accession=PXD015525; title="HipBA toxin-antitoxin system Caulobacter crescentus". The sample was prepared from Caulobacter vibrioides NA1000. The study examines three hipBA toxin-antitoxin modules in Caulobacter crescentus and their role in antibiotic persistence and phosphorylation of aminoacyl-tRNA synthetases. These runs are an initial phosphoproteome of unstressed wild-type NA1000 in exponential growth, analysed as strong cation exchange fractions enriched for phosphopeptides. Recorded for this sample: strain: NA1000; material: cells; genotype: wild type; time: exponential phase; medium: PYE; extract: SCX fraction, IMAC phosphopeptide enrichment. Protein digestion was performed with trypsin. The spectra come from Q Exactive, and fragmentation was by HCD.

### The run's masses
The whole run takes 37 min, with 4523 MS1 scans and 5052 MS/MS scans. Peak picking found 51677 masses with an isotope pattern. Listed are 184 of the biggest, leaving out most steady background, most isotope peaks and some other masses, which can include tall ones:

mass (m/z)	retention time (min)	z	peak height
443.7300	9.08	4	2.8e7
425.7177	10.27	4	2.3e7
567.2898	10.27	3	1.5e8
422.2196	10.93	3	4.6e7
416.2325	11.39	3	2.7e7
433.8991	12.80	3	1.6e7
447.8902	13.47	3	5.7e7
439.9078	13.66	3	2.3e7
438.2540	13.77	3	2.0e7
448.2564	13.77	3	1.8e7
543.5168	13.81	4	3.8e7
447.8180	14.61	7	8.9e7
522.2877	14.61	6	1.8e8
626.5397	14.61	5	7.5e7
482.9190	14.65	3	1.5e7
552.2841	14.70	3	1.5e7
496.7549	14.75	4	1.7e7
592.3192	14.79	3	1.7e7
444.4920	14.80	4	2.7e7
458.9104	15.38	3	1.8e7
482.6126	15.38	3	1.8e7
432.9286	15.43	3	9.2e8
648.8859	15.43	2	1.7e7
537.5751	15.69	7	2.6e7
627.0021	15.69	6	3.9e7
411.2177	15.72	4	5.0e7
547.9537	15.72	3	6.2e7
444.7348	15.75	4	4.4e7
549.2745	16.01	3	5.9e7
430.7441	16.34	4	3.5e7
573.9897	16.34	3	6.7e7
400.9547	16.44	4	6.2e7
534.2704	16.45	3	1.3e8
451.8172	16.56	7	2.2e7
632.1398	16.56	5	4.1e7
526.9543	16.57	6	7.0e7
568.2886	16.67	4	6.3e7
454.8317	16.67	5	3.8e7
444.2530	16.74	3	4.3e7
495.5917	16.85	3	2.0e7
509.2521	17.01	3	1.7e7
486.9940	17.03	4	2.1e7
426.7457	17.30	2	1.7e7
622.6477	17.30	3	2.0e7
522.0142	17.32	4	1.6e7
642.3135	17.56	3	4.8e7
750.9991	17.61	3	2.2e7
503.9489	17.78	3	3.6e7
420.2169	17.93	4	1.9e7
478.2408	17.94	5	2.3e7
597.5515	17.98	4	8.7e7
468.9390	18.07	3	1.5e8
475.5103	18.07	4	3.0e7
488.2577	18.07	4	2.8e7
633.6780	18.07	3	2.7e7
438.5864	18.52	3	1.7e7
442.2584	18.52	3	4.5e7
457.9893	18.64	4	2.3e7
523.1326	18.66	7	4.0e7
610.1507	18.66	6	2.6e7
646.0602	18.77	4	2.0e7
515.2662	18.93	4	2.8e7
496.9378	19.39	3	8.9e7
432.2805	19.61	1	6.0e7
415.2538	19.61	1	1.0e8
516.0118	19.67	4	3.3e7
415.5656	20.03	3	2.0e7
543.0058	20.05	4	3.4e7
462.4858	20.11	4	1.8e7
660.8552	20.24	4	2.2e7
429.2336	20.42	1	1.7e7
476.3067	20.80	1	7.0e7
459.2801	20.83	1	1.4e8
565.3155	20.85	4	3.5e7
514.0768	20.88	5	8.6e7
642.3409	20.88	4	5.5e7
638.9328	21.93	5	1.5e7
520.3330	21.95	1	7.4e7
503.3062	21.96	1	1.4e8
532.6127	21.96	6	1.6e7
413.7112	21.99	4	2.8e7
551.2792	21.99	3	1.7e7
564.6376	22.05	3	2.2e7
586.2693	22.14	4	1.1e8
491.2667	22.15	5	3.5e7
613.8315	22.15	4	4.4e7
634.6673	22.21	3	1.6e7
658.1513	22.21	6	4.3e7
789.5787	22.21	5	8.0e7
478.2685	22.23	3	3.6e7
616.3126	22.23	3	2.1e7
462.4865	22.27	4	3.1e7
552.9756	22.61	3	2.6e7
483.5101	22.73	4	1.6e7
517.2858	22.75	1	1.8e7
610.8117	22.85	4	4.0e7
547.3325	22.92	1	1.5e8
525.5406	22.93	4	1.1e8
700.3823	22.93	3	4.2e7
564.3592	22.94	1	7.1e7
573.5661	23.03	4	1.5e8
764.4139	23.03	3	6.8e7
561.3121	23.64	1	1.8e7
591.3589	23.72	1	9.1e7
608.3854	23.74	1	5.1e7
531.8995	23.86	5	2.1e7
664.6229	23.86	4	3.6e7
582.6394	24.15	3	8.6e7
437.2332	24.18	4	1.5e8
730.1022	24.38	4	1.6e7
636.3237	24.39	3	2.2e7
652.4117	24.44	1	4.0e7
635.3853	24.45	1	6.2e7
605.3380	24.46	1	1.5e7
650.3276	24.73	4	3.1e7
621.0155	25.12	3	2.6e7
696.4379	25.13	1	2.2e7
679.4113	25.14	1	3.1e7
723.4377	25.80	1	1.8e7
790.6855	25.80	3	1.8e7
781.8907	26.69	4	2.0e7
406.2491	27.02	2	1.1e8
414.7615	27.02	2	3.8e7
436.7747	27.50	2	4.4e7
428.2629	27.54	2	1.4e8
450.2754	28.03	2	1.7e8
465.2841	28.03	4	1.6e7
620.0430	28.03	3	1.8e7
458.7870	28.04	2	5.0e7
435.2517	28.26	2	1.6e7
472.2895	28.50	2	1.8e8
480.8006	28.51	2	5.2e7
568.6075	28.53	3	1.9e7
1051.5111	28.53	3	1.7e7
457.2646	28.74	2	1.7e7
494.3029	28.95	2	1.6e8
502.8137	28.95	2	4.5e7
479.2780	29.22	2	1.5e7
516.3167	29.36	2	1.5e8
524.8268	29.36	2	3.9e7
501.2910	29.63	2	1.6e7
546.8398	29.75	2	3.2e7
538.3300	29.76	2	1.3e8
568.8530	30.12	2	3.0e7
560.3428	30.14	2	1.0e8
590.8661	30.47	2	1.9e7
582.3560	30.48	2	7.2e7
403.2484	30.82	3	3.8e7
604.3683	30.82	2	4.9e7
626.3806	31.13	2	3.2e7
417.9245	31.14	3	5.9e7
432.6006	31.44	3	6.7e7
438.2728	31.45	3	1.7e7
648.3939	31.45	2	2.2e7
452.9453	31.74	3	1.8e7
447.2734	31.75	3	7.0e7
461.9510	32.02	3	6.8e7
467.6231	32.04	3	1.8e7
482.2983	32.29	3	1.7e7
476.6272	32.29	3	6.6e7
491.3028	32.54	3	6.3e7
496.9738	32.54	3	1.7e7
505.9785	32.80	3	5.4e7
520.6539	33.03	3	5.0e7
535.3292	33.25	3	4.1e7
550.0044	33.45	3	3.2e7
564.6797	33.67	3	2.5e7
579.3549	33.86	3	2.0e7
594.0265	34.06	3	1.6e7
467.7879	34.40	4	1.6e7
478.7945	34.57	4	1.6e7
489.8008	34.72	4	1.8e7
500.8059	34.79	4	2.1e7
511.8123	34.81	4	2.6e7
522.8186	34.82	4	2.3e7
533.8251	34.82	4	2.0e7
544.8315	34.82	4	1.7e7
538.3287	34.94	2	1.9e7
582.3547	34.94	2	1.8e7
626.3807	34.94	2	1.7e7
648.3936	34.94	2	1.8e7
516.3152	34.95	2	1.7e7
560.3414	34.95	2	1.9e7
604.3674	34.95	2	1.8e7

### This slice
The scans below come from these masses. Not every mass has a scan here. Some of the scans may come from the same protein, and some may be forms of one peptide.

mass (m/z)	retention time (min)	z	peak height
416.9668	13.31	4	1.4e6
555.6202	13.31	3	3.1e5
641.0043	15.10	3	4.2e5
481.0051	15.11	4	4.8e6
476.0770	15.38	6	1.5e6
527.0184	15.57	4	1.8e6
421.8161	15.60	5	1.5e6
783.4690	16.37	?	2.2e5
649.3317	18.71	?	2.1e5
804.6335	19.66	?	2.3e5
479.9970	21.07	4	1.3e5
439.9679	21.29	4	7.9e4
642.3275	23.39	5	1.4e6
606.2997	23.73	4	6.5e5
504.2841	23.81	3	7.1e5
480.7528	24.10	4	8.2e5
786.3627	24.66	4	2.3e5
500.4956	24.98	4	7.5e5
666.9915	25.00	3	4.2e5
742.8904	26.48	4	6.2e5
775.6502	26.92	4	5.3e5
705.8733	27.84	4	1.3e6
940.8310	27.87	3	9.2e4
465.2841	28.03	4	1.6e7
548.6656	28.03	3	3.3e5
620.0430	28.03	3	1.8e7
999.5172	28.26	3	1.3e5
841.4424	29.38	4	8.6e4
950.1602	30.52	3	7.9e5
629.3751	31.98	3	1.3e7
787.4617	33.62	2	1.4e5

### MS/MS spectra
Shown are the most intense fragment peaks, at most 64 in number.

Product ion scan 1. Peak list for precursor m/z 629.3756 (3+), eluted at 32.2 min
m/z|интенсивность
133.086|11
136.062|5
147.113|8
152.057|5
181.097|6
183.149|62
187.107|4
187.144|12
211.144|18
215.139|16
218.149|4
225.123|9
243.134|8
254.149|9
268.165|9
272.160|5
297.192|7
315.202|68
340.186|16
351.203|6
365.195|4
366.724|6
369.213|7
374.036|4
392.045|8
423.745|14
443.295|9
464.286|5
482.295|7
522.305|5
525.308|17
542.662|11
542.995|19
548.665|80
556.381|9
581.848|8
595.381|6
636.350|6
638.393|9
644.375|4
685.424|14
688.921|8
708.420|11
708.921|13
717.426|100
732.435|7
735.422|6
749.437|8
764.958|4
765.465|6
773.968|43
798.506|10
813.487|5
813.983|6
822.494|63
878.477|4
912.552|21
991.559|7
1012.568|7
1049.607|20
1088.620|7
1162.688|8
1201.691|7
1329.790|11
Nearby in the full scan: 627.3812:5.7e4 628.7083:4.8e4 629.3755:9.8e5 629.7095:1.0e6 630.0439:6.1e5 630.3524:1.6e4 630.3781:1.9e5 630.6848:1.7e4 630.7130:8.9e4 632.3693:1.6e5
Proposed peptides:
* [+27.9949]-TLPIGTIIHNIELKPAK (85%)
Fragment matches: {"y1": 147.113, "LP-CO internal": 183.149, "LP internal": 211.144, "a2": 215.139, "y2": 218.149, "b2-H2O": 225.123, "b2": 243.134, "IGT-H2O internal": 254.149, "PIG internal": 268.165, "IGT internal": 272.160, "y3-H2O": 297.192, "y3": 315.202, "b3": 340.186, "IHN internal": 365.195, "PIGT internal": 369.213, "y4": 443.295, "PIGTI internal": 482.295, "y9^2": 525.308, "y15^3": 548.665, "y5": 556.381, "y10^2": 581.848, "PIGTII internal": 595.381, "y11^2": 638.393, "y6": 685.424, "y12^2": 688.921, "y13-H2O^2": 708.420, "y13-H2O^2 isotope": 708.921, "y13^2": 717.426, "y14-H2O^2": 764.958, "y14-H2O^2 isotope": 765.465, "y14^2": 773.968, "y7": 798.506, "y15-H2O^2": 813.487, "y15-NH3^2": 813.983, "y15^2": 822.494, "y8": 912.552, "y9": 1049.607, "y10": 1162.688, "b11": 1201.691}

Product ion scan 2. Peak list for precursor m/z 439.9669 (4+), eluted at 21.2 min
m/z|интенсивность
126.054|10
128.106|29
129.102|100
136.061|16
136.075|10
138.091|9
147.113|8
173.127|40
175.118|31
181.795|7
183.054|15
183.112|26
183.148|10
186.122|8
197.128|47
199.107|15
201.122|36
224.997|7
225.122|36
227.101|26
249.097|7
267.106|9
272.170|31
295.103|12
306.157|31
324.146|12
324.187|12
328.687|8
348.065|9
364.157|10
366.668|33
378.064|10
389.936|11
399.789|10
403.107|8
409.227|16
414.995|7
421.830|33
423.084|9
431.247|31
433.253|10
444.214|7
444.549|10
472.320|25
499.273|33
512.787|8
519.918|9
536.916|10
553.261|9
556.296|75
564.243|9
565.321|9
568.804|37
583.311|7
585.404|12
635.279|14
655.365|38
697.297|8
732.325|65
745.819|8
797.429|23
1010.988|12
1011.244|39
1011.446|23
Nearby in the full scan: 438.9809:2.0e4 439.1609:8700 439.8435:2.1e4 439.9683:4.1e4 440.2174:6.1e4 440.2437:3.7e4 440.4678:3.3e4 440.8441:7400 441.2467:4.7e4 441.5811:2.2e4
Proposed peptides:
* VTPEHWFKPAEEMR (99%)
Fragment matches: {"a2": 173.127, "y1": 175.118, "b2-H2O": 183.112, "b2": 201.122, "y2": 306.157, "PEH internal": 364.157, "y6^2": 366.668, "y12^4": 389.936, "y10^3": 444.214, "y10^3 isotope": 444.549, "y13^3": 553.261, "y4": 564.243, "y5": 635.279, "y6": 732.325}

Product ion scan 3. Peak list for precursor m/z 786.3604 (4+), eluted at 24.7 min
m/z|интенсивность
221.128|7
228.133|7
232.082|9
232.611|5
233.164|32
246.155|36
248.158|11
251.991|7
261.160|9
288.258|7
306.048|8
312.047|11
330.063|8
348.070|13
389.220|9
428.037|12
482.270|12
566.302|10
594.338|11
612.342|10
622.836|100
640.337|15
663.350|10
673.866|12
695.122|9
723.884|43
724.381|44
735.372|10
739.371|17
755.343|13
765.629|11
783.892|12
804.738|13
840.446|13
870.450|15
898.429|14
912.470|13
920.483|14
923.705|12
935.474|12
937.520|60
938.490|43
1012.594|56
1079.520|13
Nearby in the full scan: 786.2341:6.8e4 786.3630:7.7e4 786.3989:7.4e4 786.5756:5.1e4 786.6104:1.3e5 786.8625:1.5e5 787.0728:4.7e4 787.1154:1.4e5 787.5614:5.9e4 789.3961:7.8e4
Proposed peptides: no peptide assigned

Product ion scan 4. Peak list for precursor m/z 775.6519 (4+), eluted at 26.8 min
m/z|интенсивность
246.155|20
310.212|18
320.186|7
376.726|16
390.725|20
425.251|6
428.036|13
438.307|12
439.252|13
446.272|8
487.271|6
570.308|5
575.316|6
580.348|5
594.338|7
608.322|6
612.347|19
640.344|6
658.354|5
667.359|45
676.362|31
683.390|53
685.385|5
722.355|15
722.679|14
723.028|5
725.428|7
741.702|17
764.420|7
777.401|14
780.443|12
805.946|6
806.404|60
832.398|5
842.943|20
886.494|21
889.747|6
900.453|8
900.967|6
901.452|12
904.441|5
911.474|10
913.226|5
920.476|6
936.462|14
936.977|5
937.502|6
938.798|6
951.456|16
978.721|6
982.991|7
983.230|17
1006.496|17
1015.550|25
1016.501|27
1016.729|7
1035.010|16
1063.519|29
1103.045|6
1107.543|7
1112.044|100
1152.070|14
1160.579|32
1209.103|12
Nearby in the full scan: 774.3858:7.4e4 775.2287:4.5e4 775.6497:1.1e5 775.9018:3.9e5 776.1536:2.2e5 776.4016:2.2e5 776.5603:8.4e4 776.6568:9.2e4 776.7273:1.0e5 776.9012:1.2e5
Proposed peptides:
* MNKPVLPPPGGPDDGDRILDEPLTEALSR (99%)
Fragment matches: {"PVL internal": 310.212, "b7^2": 390.725, "KPVL internal": 438.307, "b8^2": 439.252, "y4": 446.272, "b5": 570.308, "y5": 575.316, "y6-H2O": 658.354, "y6": 676.362, "b6": 683.390, "y21^3": 741.702, "b7": 780.443, "y23^3": 806.404, "y15^2": 842.943, "y8": 886.494, "y16^2": 900.453, "y18^2": 1006.496, "y9": 1015.550, "y19^2": 1035.010, "y20^2": 1063.519, "y21-H2O^2": 1103.045, "b21^2": 1107.543, "y21^2": 1112.044, "y22-NH3^2": 1152.070, "y22^2": 1160.579, "y23^2": 1209.103}

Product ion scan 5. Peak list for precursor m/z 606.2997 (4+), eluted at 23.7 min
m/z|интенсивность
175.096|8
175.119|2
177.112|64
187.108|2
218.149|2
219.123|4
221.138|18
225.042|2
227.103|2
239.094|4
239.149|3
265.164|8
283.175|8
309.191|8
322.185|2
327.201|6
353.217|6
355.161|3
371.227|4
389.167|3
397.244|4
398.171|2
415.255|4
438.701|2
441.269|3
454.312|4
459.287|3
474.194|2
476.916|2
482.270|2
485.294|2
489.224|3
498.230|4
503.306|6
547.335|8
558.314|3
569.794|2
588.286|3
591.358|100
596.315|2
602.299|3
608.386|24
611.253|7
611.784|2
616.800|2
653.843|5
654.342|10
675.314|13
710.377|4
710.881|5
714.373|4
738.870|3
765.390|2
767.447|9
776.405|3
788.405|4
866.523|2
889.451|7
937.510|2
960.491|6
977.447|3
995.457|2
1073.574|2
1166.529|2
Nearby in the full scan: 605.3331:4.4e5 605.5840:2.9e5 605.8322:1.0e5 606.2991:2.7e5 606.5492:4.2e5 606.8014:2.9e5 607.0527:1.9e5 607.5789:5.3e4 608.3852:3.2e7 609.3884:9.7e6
Proposed peptides:
* SDDRHPSVTPEQLATLSHEFR (99%)
Fragment matches: {"y1": 175.119, "y2": 322.185, "b7-H2O^2": 389.167, "b7^2": 398.171, "b8-H2O^2": 438.701, "b4": 474.194, "b9-H2O^2": 489.224, "b9^2": 498.230, "y4": 588.286, "b5": 611.253, "y5": 675.314, "y12^2": 714.373, "y6": 788.405, "y7": 889.451, "y8": 960.491, "b9-H2O": 977.447, "b9": 995.457, "y9": 1073.574}

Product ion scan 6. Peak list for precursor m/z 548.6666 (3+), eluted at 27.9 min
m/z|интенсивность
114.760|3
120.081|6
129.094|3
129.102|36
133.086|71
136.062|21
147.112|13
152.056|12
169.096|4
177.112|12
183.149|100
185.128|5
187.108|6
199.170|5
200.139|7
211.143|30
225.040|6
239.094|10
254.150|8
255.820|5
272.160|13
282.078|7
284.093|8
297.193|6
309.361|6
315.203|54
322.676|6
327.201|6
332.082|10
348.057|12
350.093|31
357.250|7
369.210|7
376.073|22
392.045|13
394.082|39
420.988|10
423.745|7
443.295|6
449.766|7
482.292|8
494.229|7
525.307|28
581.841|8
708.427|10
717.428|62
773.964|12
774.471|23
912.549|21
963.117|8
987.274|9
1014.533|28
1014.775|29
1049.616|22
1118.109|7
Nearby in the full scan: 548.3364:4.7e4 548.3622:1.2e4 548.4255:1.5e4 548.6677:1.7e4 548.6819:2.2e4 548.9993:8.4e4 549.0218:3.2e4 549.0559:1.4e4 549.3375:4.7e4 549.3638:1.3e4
Relative to scan 1, this peptide measures about 242.13 Da lighter. The peaks in common include that scan's y3, y4, y8, y9, y9^2, y10^2, y13^2 and y14^2.
Proposed peptides:
* PIGTIIHNIELKPAK (99%)
Fragment matches: {"y1-H2O": 129.102, "y1": 147.112, "PA internal": 169.096, "a2": 183.149, "y2-H2O": 200.139, "b2": 211.143, "IGT-H2O internal": 254.150, "IGT internal": 272.160, "y3-H2O": 297.193, "y3": 315.203, "b4": 369.210, "b8^2": 423.745, "y4": 443.295, "b5": 482.292, "y9^2": 525.307, "y10^2": 581.841, "y13-H2O^2": 708.427, "y13^2": 717.428, "y14^2": 773.964, "y8": 912.549, "y9": 1049.616}

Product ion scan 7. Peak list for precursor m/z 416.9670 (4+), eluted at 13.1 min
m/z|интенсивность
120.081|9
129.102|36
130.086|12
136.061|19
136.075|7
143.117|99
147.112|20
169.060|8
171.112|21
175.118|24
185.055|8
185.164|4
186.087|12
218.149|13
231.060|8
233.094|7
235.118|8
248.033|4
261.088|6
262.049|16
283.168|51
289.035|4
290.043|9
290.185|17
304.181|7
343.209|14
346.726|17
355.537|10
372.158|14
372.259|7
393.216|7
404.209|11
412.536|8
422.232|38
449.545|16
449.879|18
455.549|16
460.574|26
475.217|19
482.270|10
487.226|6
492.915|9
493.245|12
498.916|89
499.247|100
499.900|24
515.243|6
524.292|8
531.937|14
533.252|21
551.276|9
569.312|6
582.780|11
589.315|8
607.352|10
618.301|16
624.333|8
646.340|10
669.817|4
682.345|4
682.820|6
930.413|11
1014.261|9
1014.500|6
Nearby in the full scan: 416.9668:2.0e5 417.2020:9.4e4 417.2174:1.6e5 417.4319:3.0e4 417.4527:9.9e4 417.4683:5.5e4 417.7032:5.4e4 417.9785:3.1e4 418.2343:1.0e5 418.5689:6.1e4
Proposed peptides:
* AVDDAETRLEPHRR (95%)
Fragment matches: {"a2": 143.117, "b2": 171.112, "y1": 175.118, "y4^2": 283.168, "y8^3": 355.537, "y10^3": 422.232, "y11^3": 460.574, "y12^3": 498.916, "y12^3 isotope": 499.247, "y8-NH3^2": 524.292, "y13^3": 531.937, "y10-NH3^2": 624.333}

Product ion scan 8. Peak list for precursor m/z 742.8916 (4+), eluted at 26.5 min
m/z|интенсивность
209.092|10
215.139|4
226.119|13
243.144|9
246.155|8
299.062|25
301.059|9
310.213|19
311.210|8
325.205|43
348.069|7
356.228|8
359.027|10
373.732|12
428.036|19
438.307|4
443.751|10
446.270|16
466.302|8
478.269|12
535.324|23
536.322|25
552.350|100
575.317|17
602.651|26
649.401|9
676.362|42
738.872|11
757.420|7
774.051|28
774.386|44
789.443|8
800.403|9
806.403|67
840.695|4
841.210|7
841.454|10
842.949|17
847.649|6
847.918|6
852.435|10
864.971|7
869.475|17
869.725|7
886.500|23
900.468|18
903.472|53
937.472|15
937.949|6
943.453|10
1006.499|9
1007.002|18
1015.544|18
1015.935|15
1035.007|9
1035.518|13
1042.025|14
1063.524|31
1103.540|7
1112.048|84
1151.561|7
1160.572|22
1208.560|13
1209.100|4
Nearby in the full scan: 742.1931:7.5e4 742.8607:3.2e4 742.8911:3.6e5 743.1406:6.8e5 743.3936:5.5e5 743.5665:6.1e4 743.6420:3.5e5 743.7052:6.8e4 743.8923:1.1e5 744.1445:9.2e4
Against scan 4, the neutral mass is about 131.04 Da lighter. Shared peaks include that scan's y16^2, y18^2, y19^2, y20^2, y21^2, y22^2, y23^2 and y23^3. Moved by the same mass, divided by the ion's charge: scan 4's b6 to 552.350 (b5 here), b7 to 649.401 (b6 here), b7^2 to 325.205 (b6^2 here), b8^2 to 373.732 (b7^2 here), b21^2 to 1042.025 (b20^2 here).
Proposed peptides:
* NKPVLPPPGGPDDGDRILDEPLTEALSR (99%)
Fragment matches: {"LT internal": 215.139, "b2-NH3": 226.119, "b2": 243.144, "PVL internal": 310.213, "b6^2": 325.205, "b7^2": 373.732, "KPVL internal": 438.307, "y8^2": 443.751, "y4": 446.270, "b5-NH3": 535.324, "b5": 552.350, "y5": 575.317, "b6": 649.401, "y6": 676.362, "y22^3": 774.051, "y22^3 isotope": 774.386, "y7": 789.443, "y23^3": 806.403, "y15^2": 842.949, "y8-NH3": 869.475, "y8": 886.500, "y16^2": 900.468, "y18^2": 1006.499, "y18^2 isotope": 1007.002, "y9": 1015.544, "y19^2": 1035.007, "b20^2": 1042.025, "y20^2": 1063.524, "y21-NH3^2": 1103.540, "y21^2": 1112.048, "y22-H2O^2": 1151.561, "y22^2": 1160.572, "y23^2": 1209.100}

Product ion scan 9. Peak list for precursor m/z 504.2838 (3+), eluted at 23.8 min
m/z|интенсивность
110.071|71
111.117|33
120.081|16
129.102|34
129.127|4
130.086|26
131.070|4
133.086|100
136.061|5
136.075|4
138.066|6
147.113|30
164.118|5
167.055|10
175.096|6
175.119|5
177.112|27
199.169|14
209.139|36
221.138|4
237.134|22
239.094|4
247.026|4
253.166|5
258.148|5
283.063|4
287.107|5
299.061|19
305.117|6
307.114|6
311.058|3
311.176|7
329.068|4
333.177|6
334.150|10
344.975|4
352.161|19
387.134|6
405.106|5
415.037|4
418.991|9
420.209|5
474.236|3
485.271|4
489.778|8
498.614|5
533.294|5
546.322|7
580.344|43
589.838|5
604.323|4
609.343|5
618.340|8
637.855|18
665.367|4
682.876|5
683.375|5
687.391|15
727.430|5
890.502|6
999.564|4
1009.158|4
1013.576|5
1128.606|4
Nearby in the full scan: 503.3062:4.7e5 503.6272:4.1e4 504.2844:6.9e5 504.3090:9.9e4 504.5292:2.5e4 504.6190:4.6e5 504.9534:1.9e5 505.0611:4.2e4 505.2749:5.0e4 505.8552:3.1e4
Proposed peptides:
* HVDLRPFILSGEK (99%)
Fragment matches: {"Imm-H": 110.071, "Imm-F": 120.081, "y1-H2O": 129.102, "y1-NH3": 130.086, "y1": 147.113, "a2": 209.139, "b2": 237.134, "y2-H2O": 258.148, "b5^2": 311.176, "y3": 333.177, "b3-H2O": 334.150, "b3": 352.161, "y4": 420.209, "b8^2": 489.778, "precursor-NH3^3": 498.614, "y5": 533.294, "b9^2": 546.322, "y10^2": 580.344, "b10^2": 589.838, "b5-NH3": 604.323, "b11-H2O^2": 609.343, "b11^2": 618.340, "y11^2": 637.855, "b12^2": 682.876, "b12^2 isotope": 683.375, "y12^2": 687.391, "y8": 890.502}

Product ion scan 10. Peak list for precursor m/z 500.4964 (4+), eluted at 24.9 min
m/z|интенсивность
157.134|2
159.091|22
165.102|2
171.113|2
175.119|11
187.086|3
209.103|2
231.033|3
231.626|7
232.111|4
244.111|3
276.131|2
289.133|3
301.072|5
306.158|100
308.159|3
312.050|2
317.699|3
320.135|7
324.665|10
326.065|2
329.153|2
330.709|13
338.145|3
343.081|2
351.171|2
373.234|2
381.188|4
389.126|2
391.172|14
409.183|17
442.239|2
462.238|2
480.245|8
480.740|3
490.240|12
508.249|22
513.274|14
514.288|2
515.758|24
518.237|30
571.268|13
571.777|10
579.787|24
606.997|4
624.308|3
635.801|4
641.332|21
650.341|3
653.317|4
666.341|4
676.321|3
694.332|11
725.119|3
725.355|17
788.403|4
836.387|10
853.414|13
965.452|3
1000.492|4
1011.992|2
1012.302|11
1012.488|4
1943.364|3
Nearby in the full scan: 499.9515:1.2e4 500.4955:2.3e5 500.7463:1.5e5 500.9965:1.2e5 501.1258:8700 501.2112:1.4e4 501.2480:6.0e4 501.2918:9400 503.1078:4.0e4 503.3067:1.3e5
Proposed peptides:
* EAHAVWFQALRGDPDMR (99%)
Fragment matches: {"Imm-W": 159.091, "AV internal": 171.113, "y1": 175.119, "AH internal": 209.103, "FQ internal": 276.131, "y2-NH3": 289.133, "y2": 306.158, "b3-H2O": 320.135, "RGD internal": 329.153, "b3": 338.145, "a4": 381.188, "b4-H2O": 391.172, "b4": 409.183, "LRGD internal": 442.239, "y8^2": 480.245, "b5-H2O": 490.240, "b5": 508.249, "y9^2": 515.758, "y4": 518.237, "y10-NH3^2": 571.268, "y10^2": 579.787, "y11^2": 653.317, "b6-H2O": 676.321, "b6": 694.332, "y9-H2O": 1012.488}

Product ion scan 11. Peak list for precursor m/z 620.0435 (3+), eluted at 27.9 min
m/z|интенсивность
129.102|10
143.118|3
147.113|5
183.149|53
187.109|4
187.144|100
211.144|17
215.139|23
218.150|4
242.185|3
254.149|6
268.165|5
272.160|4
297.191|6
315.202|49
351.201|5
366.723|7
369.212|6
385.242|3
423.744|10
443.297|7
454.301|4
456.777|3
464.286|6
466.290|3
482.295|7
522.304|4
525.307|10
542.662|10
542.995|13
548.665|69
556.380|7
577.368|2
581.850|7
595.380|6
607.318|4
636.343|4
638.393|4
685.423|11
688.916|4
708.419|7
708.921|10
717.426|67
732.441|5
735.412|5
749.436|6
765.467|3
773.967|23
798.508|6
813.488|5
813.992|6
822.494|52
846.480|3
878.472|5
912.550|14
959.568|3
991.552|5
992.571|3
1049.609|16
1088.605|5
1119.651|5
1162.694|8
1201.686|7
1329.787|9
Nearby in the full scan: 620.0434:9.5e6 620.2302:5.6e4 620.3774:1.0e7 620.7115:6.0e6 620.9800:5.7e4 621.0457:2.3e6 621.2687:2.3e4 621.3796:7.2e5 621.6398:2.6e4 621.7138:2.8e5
Relative to scan 1, the neutral mass is about 28.00 Da lighter. The peaks in common include that scan's y10, y10^2, y11^2, y12^2, y13^2, y14^2, y15^2 and y15^3. Shifted by that mass: scan 1's b2 to 215.139.
Proposed peptides:
* TLPIGTIIHNIELKPAK (99%)
Fragment matches: {"y1-H2O": 129.102, "y1": 147.113, "LP-CO internal": 183.149, "a2": 187.144, "LP internal": 211.144, "b2": 215.139, "y2": 218.150, "LK internal": 242.185, "IGT-H2O internal": 254.149, "PIG internal": 268.165, "IGT internal": 272.160, "y3-H2O": 297.191, "y3": 315.202, "PIGT internal": 369.212, "IGTI internal": 385.242, "y4": 443.297, "a5": 454.301, "y8^2": 456.777, "b5-H2O": 464.286, "b5": 482.295, "y9^2": 525.307, "y15^3": 548.665, "y5": 556.380, "y10^2": 581.850, "PIGTII internal": 595.380, "y11^2": 638.393, "y6": 685.423, "y12^2": 688.916, "b13^2": 708.419, "b13^2 isotope": 708.921, "y13^2": 717.426, "y14^2": 773.967, "y7": 798.508, "y15-H2O^2": 813.488, "y15-H2O^2 isotope": 813.992, "y15^2": 822.494, "y8": 912.550, "y9": 1049.609, "y10": 1162.694}

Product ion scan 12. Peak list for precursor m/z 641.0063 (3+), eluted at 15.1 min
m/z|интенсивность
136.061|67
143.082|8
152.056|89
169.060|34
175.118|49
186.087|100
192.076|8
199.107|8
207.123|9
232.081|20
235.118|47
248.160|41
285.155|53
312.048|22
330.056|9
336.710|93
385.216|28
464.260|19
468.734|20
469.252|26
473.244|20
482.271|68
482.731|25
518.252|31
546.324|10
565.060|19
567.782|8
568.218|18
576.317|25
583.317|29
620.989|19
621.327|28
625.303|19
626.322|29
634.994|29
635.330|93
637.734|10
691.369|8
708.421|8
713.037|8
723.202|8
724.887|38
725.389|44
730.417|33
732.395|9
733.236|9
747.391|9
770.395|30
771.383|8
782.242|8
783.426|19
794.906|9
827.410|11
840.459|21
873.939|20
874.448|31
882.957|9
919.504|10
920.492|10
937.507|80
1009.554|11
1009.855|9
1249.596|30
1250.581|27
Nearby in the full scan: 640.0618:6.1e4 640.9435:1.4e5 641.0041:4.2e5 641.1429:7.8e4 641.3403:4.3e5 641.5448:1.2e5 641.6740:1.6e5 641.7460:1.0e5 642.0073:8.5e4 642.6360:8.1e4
Proposed peptides:
* TSQRPAEGHAVDELVRR (99%)
Fragment matches: {"y1": 175.118, "y5^2": 336.710, "y6-H2O^2": 385.216, "SQRP internal": 469.252, "b4": 473.244, "b9^2": 482.731, "b10^2": 518.252, "b11^2": 567.782, "y10^2": 576.317, "b12^2": 625.303, "precursor-H2O^3": 634.994, "precursor-NH3^3": 635.330, "y13^2": 724.887, "y13^2 isotope": 725.389, "b8": 827.410, "b16^2": 873.939, "b16^2 isotope": 874.448, "b12": 1249.596}

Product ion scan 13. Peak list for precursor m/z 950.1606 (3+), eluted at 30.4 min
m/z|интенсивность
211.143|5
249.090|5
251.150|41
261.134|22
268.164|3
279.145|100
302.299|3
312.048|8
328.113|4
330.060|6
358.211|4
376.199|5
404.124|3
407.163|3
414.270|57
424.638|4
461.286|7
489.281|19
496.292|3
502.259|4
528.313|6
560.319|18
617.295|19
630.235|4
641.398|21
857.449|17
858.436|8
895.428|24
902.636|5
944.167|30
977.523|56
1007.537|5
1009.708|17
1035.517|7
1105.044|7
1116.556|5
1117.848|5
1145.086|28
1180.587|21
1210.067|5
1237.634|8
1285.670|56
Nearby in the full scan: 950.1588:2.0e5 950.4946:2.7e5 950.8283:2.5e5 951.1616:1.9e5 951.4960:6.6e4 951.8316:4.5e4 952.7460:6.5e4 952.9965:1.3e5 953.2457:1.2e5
Proposed peptides:
* [+27.9949]-LHPIAGYDPSLANPLRSDFDLNPGLK (40%)
Fragment matches: {"PI internal": 211.143, "a2": 251.150, "b2-H2O": 261.134, "PGL internal": 268.164, "b2": 279.145, "b3": 376.199, "y4": 414.270, "a4": 461.286, "b4": 489.281, "y5": 528.313, "b5": 560.319, "PIAGYD internal": 617.295, "y6": 641.398, "y24^3": 857.449, "b8": 895.428, "y18^2": 977.523, "y20^2": 1116.556, "y21^2": 1145.086, "y22^2": 1180.587, "y24^2": 1285.670}

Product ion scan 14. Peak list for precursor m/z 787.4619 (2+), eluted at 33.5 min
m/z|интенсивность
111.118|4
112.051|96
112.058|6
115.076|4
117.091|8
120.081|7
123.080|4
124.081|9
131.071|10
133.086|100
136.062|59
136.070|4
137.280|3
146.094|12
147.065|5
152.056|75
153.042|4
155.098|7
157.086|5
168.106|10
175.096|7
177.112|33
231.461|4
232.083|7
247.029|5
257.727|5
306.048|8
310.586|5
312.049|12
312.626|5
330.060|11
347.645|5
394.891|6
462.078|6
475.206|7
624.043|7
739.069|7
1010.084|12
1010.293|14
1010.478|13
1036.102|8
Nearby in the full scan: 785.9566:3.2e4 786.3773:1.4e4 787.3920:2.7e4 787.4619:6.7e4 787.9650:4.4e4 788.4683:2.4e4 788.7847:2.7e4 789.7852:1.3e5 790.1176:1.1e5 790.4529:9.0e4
Proposed peptides: no reliable match

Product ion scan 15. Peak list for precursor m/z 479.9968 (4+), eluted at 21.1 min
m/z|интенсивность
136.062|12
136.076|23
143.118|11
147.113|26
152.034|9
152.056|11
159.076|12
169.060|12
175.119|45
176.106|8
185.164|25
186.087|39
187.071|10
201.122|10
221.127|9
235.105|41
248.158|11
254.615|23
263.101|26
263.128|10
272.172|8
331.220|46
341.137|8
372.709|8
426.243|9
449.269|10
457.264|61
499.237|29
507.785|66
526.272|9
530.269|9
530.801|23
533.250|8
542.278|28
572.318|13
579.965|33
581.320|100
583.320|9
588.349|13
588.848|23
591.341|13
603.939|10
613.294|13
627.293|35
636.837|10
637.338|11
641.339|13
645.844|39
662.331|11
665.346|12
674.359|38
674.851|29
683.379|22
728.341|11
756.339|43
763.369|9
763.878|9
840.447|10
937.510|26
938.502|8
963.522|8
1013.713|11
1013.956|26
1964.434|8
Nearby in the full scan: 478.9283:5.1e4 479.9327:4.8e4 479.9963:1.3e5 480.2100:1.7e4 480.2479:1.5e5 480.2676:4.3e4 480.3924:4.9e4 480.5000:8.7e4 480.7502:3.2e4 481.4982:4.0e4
Proposed peptides:
* GRNGNAGEFTGLLSPDRR (90%)
Fragment matches: {"TG internal": 159.076, "GE-H2O internal": 169.060, "y1": 175.119, "NA internal": 186.087, "GE internal": 187.071, "LS internal": 201.122, "y2": 331.220, "y8^2": 457.264, "b5": 499.237, "y9^2": 507.785, "y4-NH3": 526.272, "y10-H2O^2": 572.318, "y10^2": 581.320, "b7": 627.293, "y11-H2O^2": 636.837, "y11-H2O^2 isotope": 637.338, "y11^2": 645.844, "y12-H2O^2": 665.346, "y12^2": 674.359, "a8": 728.341, "b8": 756.339}

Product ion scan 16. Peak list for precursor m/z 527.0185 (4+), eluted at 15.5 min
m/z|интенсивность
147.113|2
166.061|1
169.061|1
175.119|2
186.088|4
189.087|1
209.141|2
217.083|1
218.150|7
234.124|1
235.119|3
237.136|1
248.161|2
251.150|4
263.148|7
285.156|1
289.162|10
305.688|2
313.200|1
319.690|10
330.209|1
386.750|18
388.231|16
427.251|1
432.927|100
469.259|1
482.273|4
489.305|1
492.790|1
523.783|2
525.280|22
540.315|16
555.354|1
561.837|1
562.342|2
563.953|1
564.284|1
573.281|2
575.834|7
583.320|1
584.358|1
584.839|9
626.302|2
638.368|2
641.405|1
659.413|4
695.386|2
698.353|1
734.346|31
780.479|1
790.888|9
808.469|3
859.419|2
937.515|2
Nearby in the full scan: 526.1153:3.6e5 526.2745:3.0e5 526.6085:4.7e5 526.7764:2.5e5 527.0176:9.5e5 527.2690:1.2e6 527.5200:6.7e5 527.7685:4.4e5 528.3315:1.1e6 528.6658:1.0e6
Proposed peptides:
* SEETEGRRPNPVDLHVGGR (90%)
Fragment matches: {"y1": 175.119, "a2": 189.087, "b2": 217.083, "y5^2": 263.148, "y3": 289.162, "y6^2": 319.690, "y4": 388.231, "b15^3": 573.281, "y6": 638.368, "b13^2": 734.346, "b14^2": 790.888, "b15^2": 859.419}

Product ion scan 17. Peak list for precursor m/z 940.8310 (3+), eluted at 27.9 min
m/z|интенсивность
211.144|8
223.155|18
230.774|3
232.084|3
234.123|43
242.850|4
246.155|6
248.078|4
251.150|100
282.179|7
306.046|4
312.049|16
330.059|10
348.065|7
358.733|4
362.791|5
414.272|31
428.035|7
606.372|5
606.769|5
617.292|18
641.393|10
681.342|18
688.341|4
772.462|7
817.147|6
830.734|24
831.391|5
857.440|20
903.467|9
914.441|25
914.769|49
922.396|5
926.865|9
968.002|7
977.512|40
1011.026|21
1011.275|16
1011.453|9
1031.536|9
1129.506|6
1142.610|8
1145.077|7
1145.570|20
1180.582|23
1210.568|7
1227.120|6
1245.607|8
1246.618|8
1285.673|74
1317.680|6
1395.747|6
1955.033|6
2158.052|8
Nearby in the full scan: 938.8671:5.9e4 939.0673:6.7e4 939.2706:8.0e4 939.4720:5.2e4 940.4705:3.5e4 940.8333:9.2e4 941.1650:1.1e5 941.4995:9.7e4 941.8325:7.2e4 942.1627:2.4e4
Proposed peptides:
* LHPIAGYDPSLANPLRSDFDLNPGLK (60%)
Fragment matches: {"a2": 223.155, "b2": 251.150, "PIA internal": 282.179, "y4": 414.272, "PIAGYD internal": 617.292, "y6": 641.393, "y24^3": 857.440, "y18^2": 977.512, "y21^2": 1145.077, "y22^2": 1180.582, "y24^2": 1285.673}

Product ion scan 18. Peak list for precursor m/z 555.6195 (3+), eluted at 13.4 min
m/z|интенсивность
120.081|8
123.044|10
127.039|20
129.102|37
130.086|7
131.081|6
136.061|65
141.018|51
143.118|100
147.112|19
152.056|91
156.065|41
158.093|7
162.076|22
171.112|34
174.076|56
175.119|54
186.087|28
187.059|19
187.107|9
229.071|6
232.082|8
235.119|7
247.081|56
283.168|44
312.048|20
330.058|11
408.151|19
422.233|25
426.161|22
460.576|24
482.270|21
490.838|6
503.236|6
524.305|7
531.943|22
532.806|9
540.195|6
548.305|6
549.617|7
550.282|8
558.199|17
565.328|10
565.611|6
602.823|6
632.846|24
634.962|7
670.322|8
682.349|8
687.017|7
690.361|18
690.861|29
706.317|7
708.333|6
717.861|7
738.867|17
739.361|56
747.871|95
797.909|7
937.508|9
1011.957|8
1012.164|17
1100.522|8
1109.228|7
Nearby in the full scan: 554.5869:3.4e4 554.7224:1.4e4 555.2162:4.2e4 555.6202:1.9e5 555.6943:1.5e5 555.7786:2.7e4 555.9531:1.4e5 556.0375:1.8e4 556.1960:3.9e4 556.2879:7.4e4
The same neutral mass as scan 7, in a different charge state and at about the same time. Recurring here: that scan's b2, y1, y4^2, y11^3 and y13^3.
Proposed peptides:
* AVDDAETRLEPHRR (90%)
Fragment matches: {"a2": 143.118, "y1-NH3": 158.093, "b2": 171.112, "y1": 175.119, "y4^2": 283.168, "y11^3": 460.576, "y13^3": 531.943, "y8^2": 532.806, "y4-NH3": 548.305, "precursor-H2O^3": 549.617, "y4": 565.328, "y10^2": 632.846, "y11^2": 690.361, "y11^2 isotope": 690.861, "y12-H2O^2": 738.867, "y12-NH3^2": 739.361, "y12^2": 747.871, "b10": 1100.522}

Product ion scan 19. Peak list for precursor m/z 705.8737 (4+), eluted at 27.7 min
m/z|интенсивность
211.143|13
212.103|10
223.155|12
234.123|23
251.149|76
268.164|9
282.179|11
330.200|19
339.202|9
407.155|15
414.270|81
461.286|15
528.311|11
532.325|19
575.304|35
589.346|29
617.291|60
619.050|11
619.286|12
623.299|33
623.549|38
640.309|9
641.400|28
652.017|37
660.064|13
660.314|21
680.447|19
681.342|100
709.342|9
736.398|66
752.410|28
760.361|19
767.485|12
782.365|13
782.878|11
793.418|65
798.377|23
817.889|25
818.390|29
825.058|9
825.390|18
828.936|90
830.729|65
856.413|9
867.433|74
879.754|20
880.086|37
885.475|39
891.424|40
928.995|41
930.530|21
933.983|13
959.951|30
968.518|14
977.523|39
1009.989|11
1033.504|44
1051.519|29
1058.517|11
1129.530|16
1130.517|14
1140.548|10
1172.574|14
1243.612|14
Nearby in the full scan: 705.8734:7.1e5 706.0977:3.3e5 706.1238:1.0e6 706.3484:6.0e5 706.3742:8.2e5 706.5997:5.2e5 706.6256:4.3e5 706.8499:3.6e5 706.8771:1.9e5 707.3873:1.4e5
Proposed peptides:
* LHPIAGYDPSLANPLRSDFDLNPGLK (99%)
Fragment matches: {"PI internal": 211.143, "NP internal": 212.103, "a2": 223.155, "b2": 251.149, "PGL internal": 268.164, "PIA internal": 282.179, "PIAG internal": 339.202, "AGYD internal": 407.155, "y4": 414.270, "b4": 461.286, "y5": 528.311, "b5": 532.325, "b6": 589.346, "PIAGYD internal": 617.291, "y6": 641.400, "y18^3": 652.017, "y13^2": 736.398, "b7": 752.410, "y14^2": 793.418, "y15^2": 828.936, "b8": 867.433, "y16^2": 885.475, "y17^2": 928.995, "y18-H2O^2": 968.518, "y18^2": 977.523, "b10-H2O": 1033.504, "b10": 1051.519}

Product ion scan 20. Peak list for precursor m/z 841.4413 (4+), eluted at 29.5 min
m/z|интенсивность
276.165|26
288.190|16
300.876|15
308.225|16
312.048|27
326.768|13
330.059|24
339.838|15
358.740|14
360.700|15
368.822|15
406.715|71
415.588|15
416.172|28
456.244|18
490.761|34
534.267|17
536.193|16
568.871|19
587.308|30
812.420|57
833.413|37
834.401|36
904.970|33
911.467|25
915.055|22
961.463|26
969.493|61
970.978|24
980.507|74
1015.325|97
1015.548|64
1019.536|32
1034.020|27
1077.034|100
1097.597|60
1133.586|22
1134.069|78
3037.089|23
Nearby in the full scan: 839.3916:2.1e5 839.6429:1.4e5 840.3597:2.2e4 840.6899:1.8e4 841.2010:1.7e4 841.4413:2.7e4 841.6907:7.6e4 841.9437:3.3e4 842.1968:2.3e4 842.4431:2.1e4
Proposed peptides:
* RLSETPGAVSVISQESYINRQTLALDDMLR (90%)
Fragment matches: {"b8^2": 406.715, "b9^2": 456.244, "b10-H2O^2": 490.761, "y4": 534.267, "b5": 587.308, "b8": 812.420, "y7": 833.413, "y15^2": 904.970, "y16^2": 969.493, "b10-H2O": 980.507, "y18^2": 1077.034, "b11": 1097.597, "y19^2": 1133.586}

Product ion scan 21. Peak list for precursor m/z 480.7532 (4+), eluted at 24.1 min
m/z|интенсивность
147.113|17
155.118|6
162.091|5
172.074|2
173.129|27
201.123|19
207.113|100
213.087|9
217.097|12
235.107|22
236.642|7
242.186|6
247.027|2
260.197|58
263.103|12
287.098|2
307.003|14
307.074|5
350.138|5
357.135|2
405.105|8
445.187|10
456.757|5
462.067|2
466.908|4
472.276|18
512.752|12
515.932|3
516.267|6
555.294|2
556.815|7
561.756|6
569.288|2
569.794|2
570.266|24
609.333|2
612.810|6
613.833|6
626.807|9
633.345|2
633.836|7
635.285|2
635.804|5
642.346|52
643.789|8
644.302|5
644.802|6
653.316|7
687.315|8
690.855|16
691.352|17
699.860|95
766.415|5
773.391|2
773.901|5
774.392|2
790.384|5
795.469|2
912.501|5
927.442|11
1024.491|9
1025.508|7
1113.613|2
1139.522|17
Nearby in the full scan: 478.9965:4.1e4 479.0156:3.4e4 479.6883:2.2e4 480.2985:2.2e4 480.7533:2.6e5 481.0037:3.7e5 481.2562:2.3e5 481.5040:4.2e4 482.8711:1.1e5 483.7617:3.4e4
Proposed peptides: unidentified

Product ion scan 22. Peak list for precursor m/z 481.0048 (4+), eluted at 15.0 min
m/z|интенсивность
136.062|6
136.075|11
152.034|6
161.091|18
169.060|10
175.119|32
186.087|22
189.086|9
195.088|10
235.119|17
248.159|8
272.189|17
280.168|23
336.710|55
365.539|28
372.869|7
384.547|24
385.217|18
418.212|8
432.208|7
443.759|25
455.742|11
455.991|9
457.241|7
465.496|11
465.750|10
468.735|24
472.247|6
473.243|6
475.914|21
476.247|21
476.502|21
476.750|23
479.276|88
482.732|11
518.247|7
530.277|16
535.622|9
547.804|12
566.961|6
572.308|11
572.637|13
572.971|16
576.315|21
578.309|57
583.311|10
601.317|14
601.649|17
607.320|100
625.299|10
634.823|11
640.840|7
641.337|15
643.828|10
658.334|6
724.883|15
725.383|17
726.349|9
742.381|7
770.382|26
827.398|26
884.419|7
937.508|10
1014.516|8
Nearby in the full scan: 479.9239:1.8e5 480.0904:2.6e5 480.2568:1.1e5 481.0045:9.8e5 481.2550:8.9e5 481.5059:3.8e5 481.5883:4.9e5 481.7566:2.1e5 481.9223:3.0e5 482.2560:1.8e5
Same neutral mass as scan 12, at another charge and at about the same time. Recurring here: scan 12's b8, b9^2, b10^2, b12^2, y1, y5^2, y10^2 and y13^2.
Proposed peptides:
* TSQRPAEGHAVDELVRR (99%)
Fragment matches: {"a2": 161.091, "y1": 175.119, "b2": 189.086, "GH internal": 195.088, "y4^2": 272.189, "y5^2": 336.710, "y9^3": 365.539, "y10^3": 384.547, "y6-H2O^2": 385.217, "y7^2": 443.759, "y16^4": 455.742, "y16^4 isotope": 455.991, "b4": 473.243, "precursor-H2O^4": 476.502, "precursor-NH3^4": 476.750, "y8^2": 479.276, "b9^2": 482.732, "b10^2": 518.247, "y14^3": 535.622, "y9^2": 547.804, "y10^2": 576.315, "y15^3": 578.309, "y16^3": 607.320, "b12^2": 625.299, "y11^2": 640.840, "b6": 641.337, "y13^2": 724.883, "y13^2 isotope": 725.383, "a7": 742.381, "b7": 770.382, "b8": 827.398}

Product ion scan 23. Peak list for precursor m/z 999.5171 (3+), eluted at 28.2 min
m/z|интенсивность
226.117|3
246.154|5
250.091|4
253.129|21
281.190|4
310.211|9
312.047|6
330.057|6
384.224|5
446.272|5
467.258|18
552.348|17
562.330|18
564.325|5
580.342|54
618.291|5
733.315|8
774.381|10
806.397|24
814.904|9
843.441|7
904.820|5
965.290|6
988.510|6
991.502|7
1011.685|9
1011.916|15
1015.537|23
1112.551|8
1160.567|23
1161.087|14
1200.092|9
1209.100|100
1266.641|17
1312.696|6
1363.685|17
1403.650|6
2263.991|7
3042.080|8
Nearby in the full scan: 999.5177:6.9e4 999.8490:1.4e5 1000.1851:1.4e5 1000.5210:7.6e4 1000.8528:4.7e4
Proposed peptides:
* [+27.9949]-NKPVLPPPGGPDDGDRILDEPLTEALSR (40%)
Fragment matches: {"b2-H2O": 253.129, "PVL internal": 310.211, "y4": 446.272, "b4": 467.258, "a5": 552.348, "b5-H2O": 562.330, "b5": 580.342, "b19^2": 991.502, "y9": 1015.537, "y10-H2O": 1112.551, "y22^2": 1160.567, "b22^2": 1161.087, "y23-H2O^2": 1200.092, "y23^2": 1209.100, "y26^2": 1363.685}

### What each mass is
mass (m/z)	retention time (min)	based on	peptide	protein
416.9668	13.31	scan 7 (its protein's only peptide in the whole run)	AVDDAETRLEPHRR	Cytochrome c-type biogenesis protein ccmI (A0A0H3CBP2) (rests on one peptide)
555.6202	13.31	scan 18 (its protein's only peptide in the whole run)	AVDDAETRLEPHRR	Cytochrome c-type biogenesis protein ccmI (A0A0H3CBP2) (rests on one peptide)
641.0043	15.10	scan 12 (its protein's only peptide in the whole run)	TSQRPAEGHAVDELVRR	Inosine-uridine nucleoside N-ribohydrolase (A0A0H3C7Y5) (rests on one peptide)
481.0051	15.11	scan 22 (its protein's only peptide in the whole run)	TSQRPAEGHAVDELVRR	Inosine-uridine nucleoside N-ribohydrolase (A0A0H3C7Y5) (rests on one peptide)
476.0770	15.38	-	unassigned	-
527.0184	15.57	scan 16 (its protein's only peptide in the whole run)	SEETEGRRPNPVDLHVGGR	HipB-related transcriptional regulatory protein (A0A0H3CB76) (rests on one peptide)
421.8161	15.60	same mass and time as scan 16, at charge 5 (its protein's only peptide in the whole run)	SEETEGRRPNPVDLHVGGR	HipB-related transcriptional regulatory protein (A0A0H3CB76) (rests on one peptide)
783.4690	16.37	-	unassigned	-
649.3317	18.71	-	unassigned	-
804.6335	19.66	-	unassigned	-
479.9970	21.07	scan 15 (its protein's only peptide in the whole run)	GRNGNAGEFTGLLSPDRR	NagC-family transcriptional regulator (A0A0H3C8D7) (rests on one peptide)
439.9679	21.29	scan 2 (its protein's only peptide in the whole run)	VTPEHWFKPAEEMR	dnaE1 (rests on one peptide)
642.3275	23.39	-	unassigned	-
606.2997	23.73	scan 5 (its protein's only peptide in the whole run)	SDDRHPSVTPEQLATLSHEFR	shkA (rests on one peptide)
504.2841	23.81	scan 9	HVDLRPFILSGEK	Circularly permuted ATP-grasp type 2 protein (A0A0H3C758)
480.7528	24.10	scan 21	unassigned	-
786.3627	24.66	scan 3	unassigned	-
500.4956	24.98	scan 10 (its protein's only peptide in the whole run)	EAHAVWFQALRGDPDMR	Acetyltransferase (A0A0H3C9M8) (rests on one peptide)
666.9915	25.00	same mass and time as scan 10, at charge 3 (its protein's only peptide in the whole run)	EAHAVWFQALRGDPDMR	Acetyltransferase (A0A0H3C9M8) (rests on one peptide)
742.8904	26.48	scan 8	NKPVLPPPGGPDDGDRILDEPLTEALSR	parC
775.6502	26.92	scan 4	MNKPVLPPPGGPDDGDRILDEPLTEALSR	parC
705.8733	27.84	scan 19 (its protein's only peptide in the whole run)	LHPIAGYDPSLANPLRSDFDLNPGLK	CoA pyrophosphatase (A0A0H3C5T9) (rests on one peptide)
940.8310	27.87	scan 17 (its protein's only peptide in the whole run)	LHPIAGYDPSLANPLRSDFDLNPGLK (uncertain)	CoA pyrophosphatase (A0A0H3C5T9), if the peptide is right (rests on one peptide)
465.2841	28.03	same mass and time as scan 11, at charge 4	TLPIGTIIHNIELKPAK	rplB
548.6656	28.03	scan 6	PIGTIIHNIELKPAK	rplB
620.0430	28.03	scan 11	TLPIGTIIHNIELKPAK	rplB
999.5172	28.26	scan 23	[+27.9949]-NKPVLPPPGGPDDGDRILDEPLTEALSR (only a guess)	parC, if the peptide is right
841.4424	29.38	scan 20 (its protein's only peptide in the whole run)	RLSETPGAVSVISQESYINRQTLALDDMLR	TonB dependent receptor (A0A0H3CDK2) (rests on one peptide)
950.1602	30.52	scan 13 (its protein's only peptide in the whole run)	[+27.9949]-LHPIAGYDPSLANPLRSDFDLNPGLK (only a guess)	CoA pyrophosphatase (A0A0H3C5T9), if the peptide is right (rests on one peptide)
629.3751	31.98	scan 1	[+27.9949]-TLPIGTIIHNIELKPAK	rplB
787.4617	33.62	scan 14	unassigned	-

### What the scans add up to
- Scans 1, 6 and 11: 2 peptides of Large ribosomal subunit protein uL2 (rplB, B8H4D7). These scans cover residues 134-150 of its 279 residues.
- Scans 4 and 8: 2 peptides of DNA topoisomerase 4 subunit A (parC, O54478). These scans cover residues 1-29 of its 759 residues. Scan 23 may belong here too.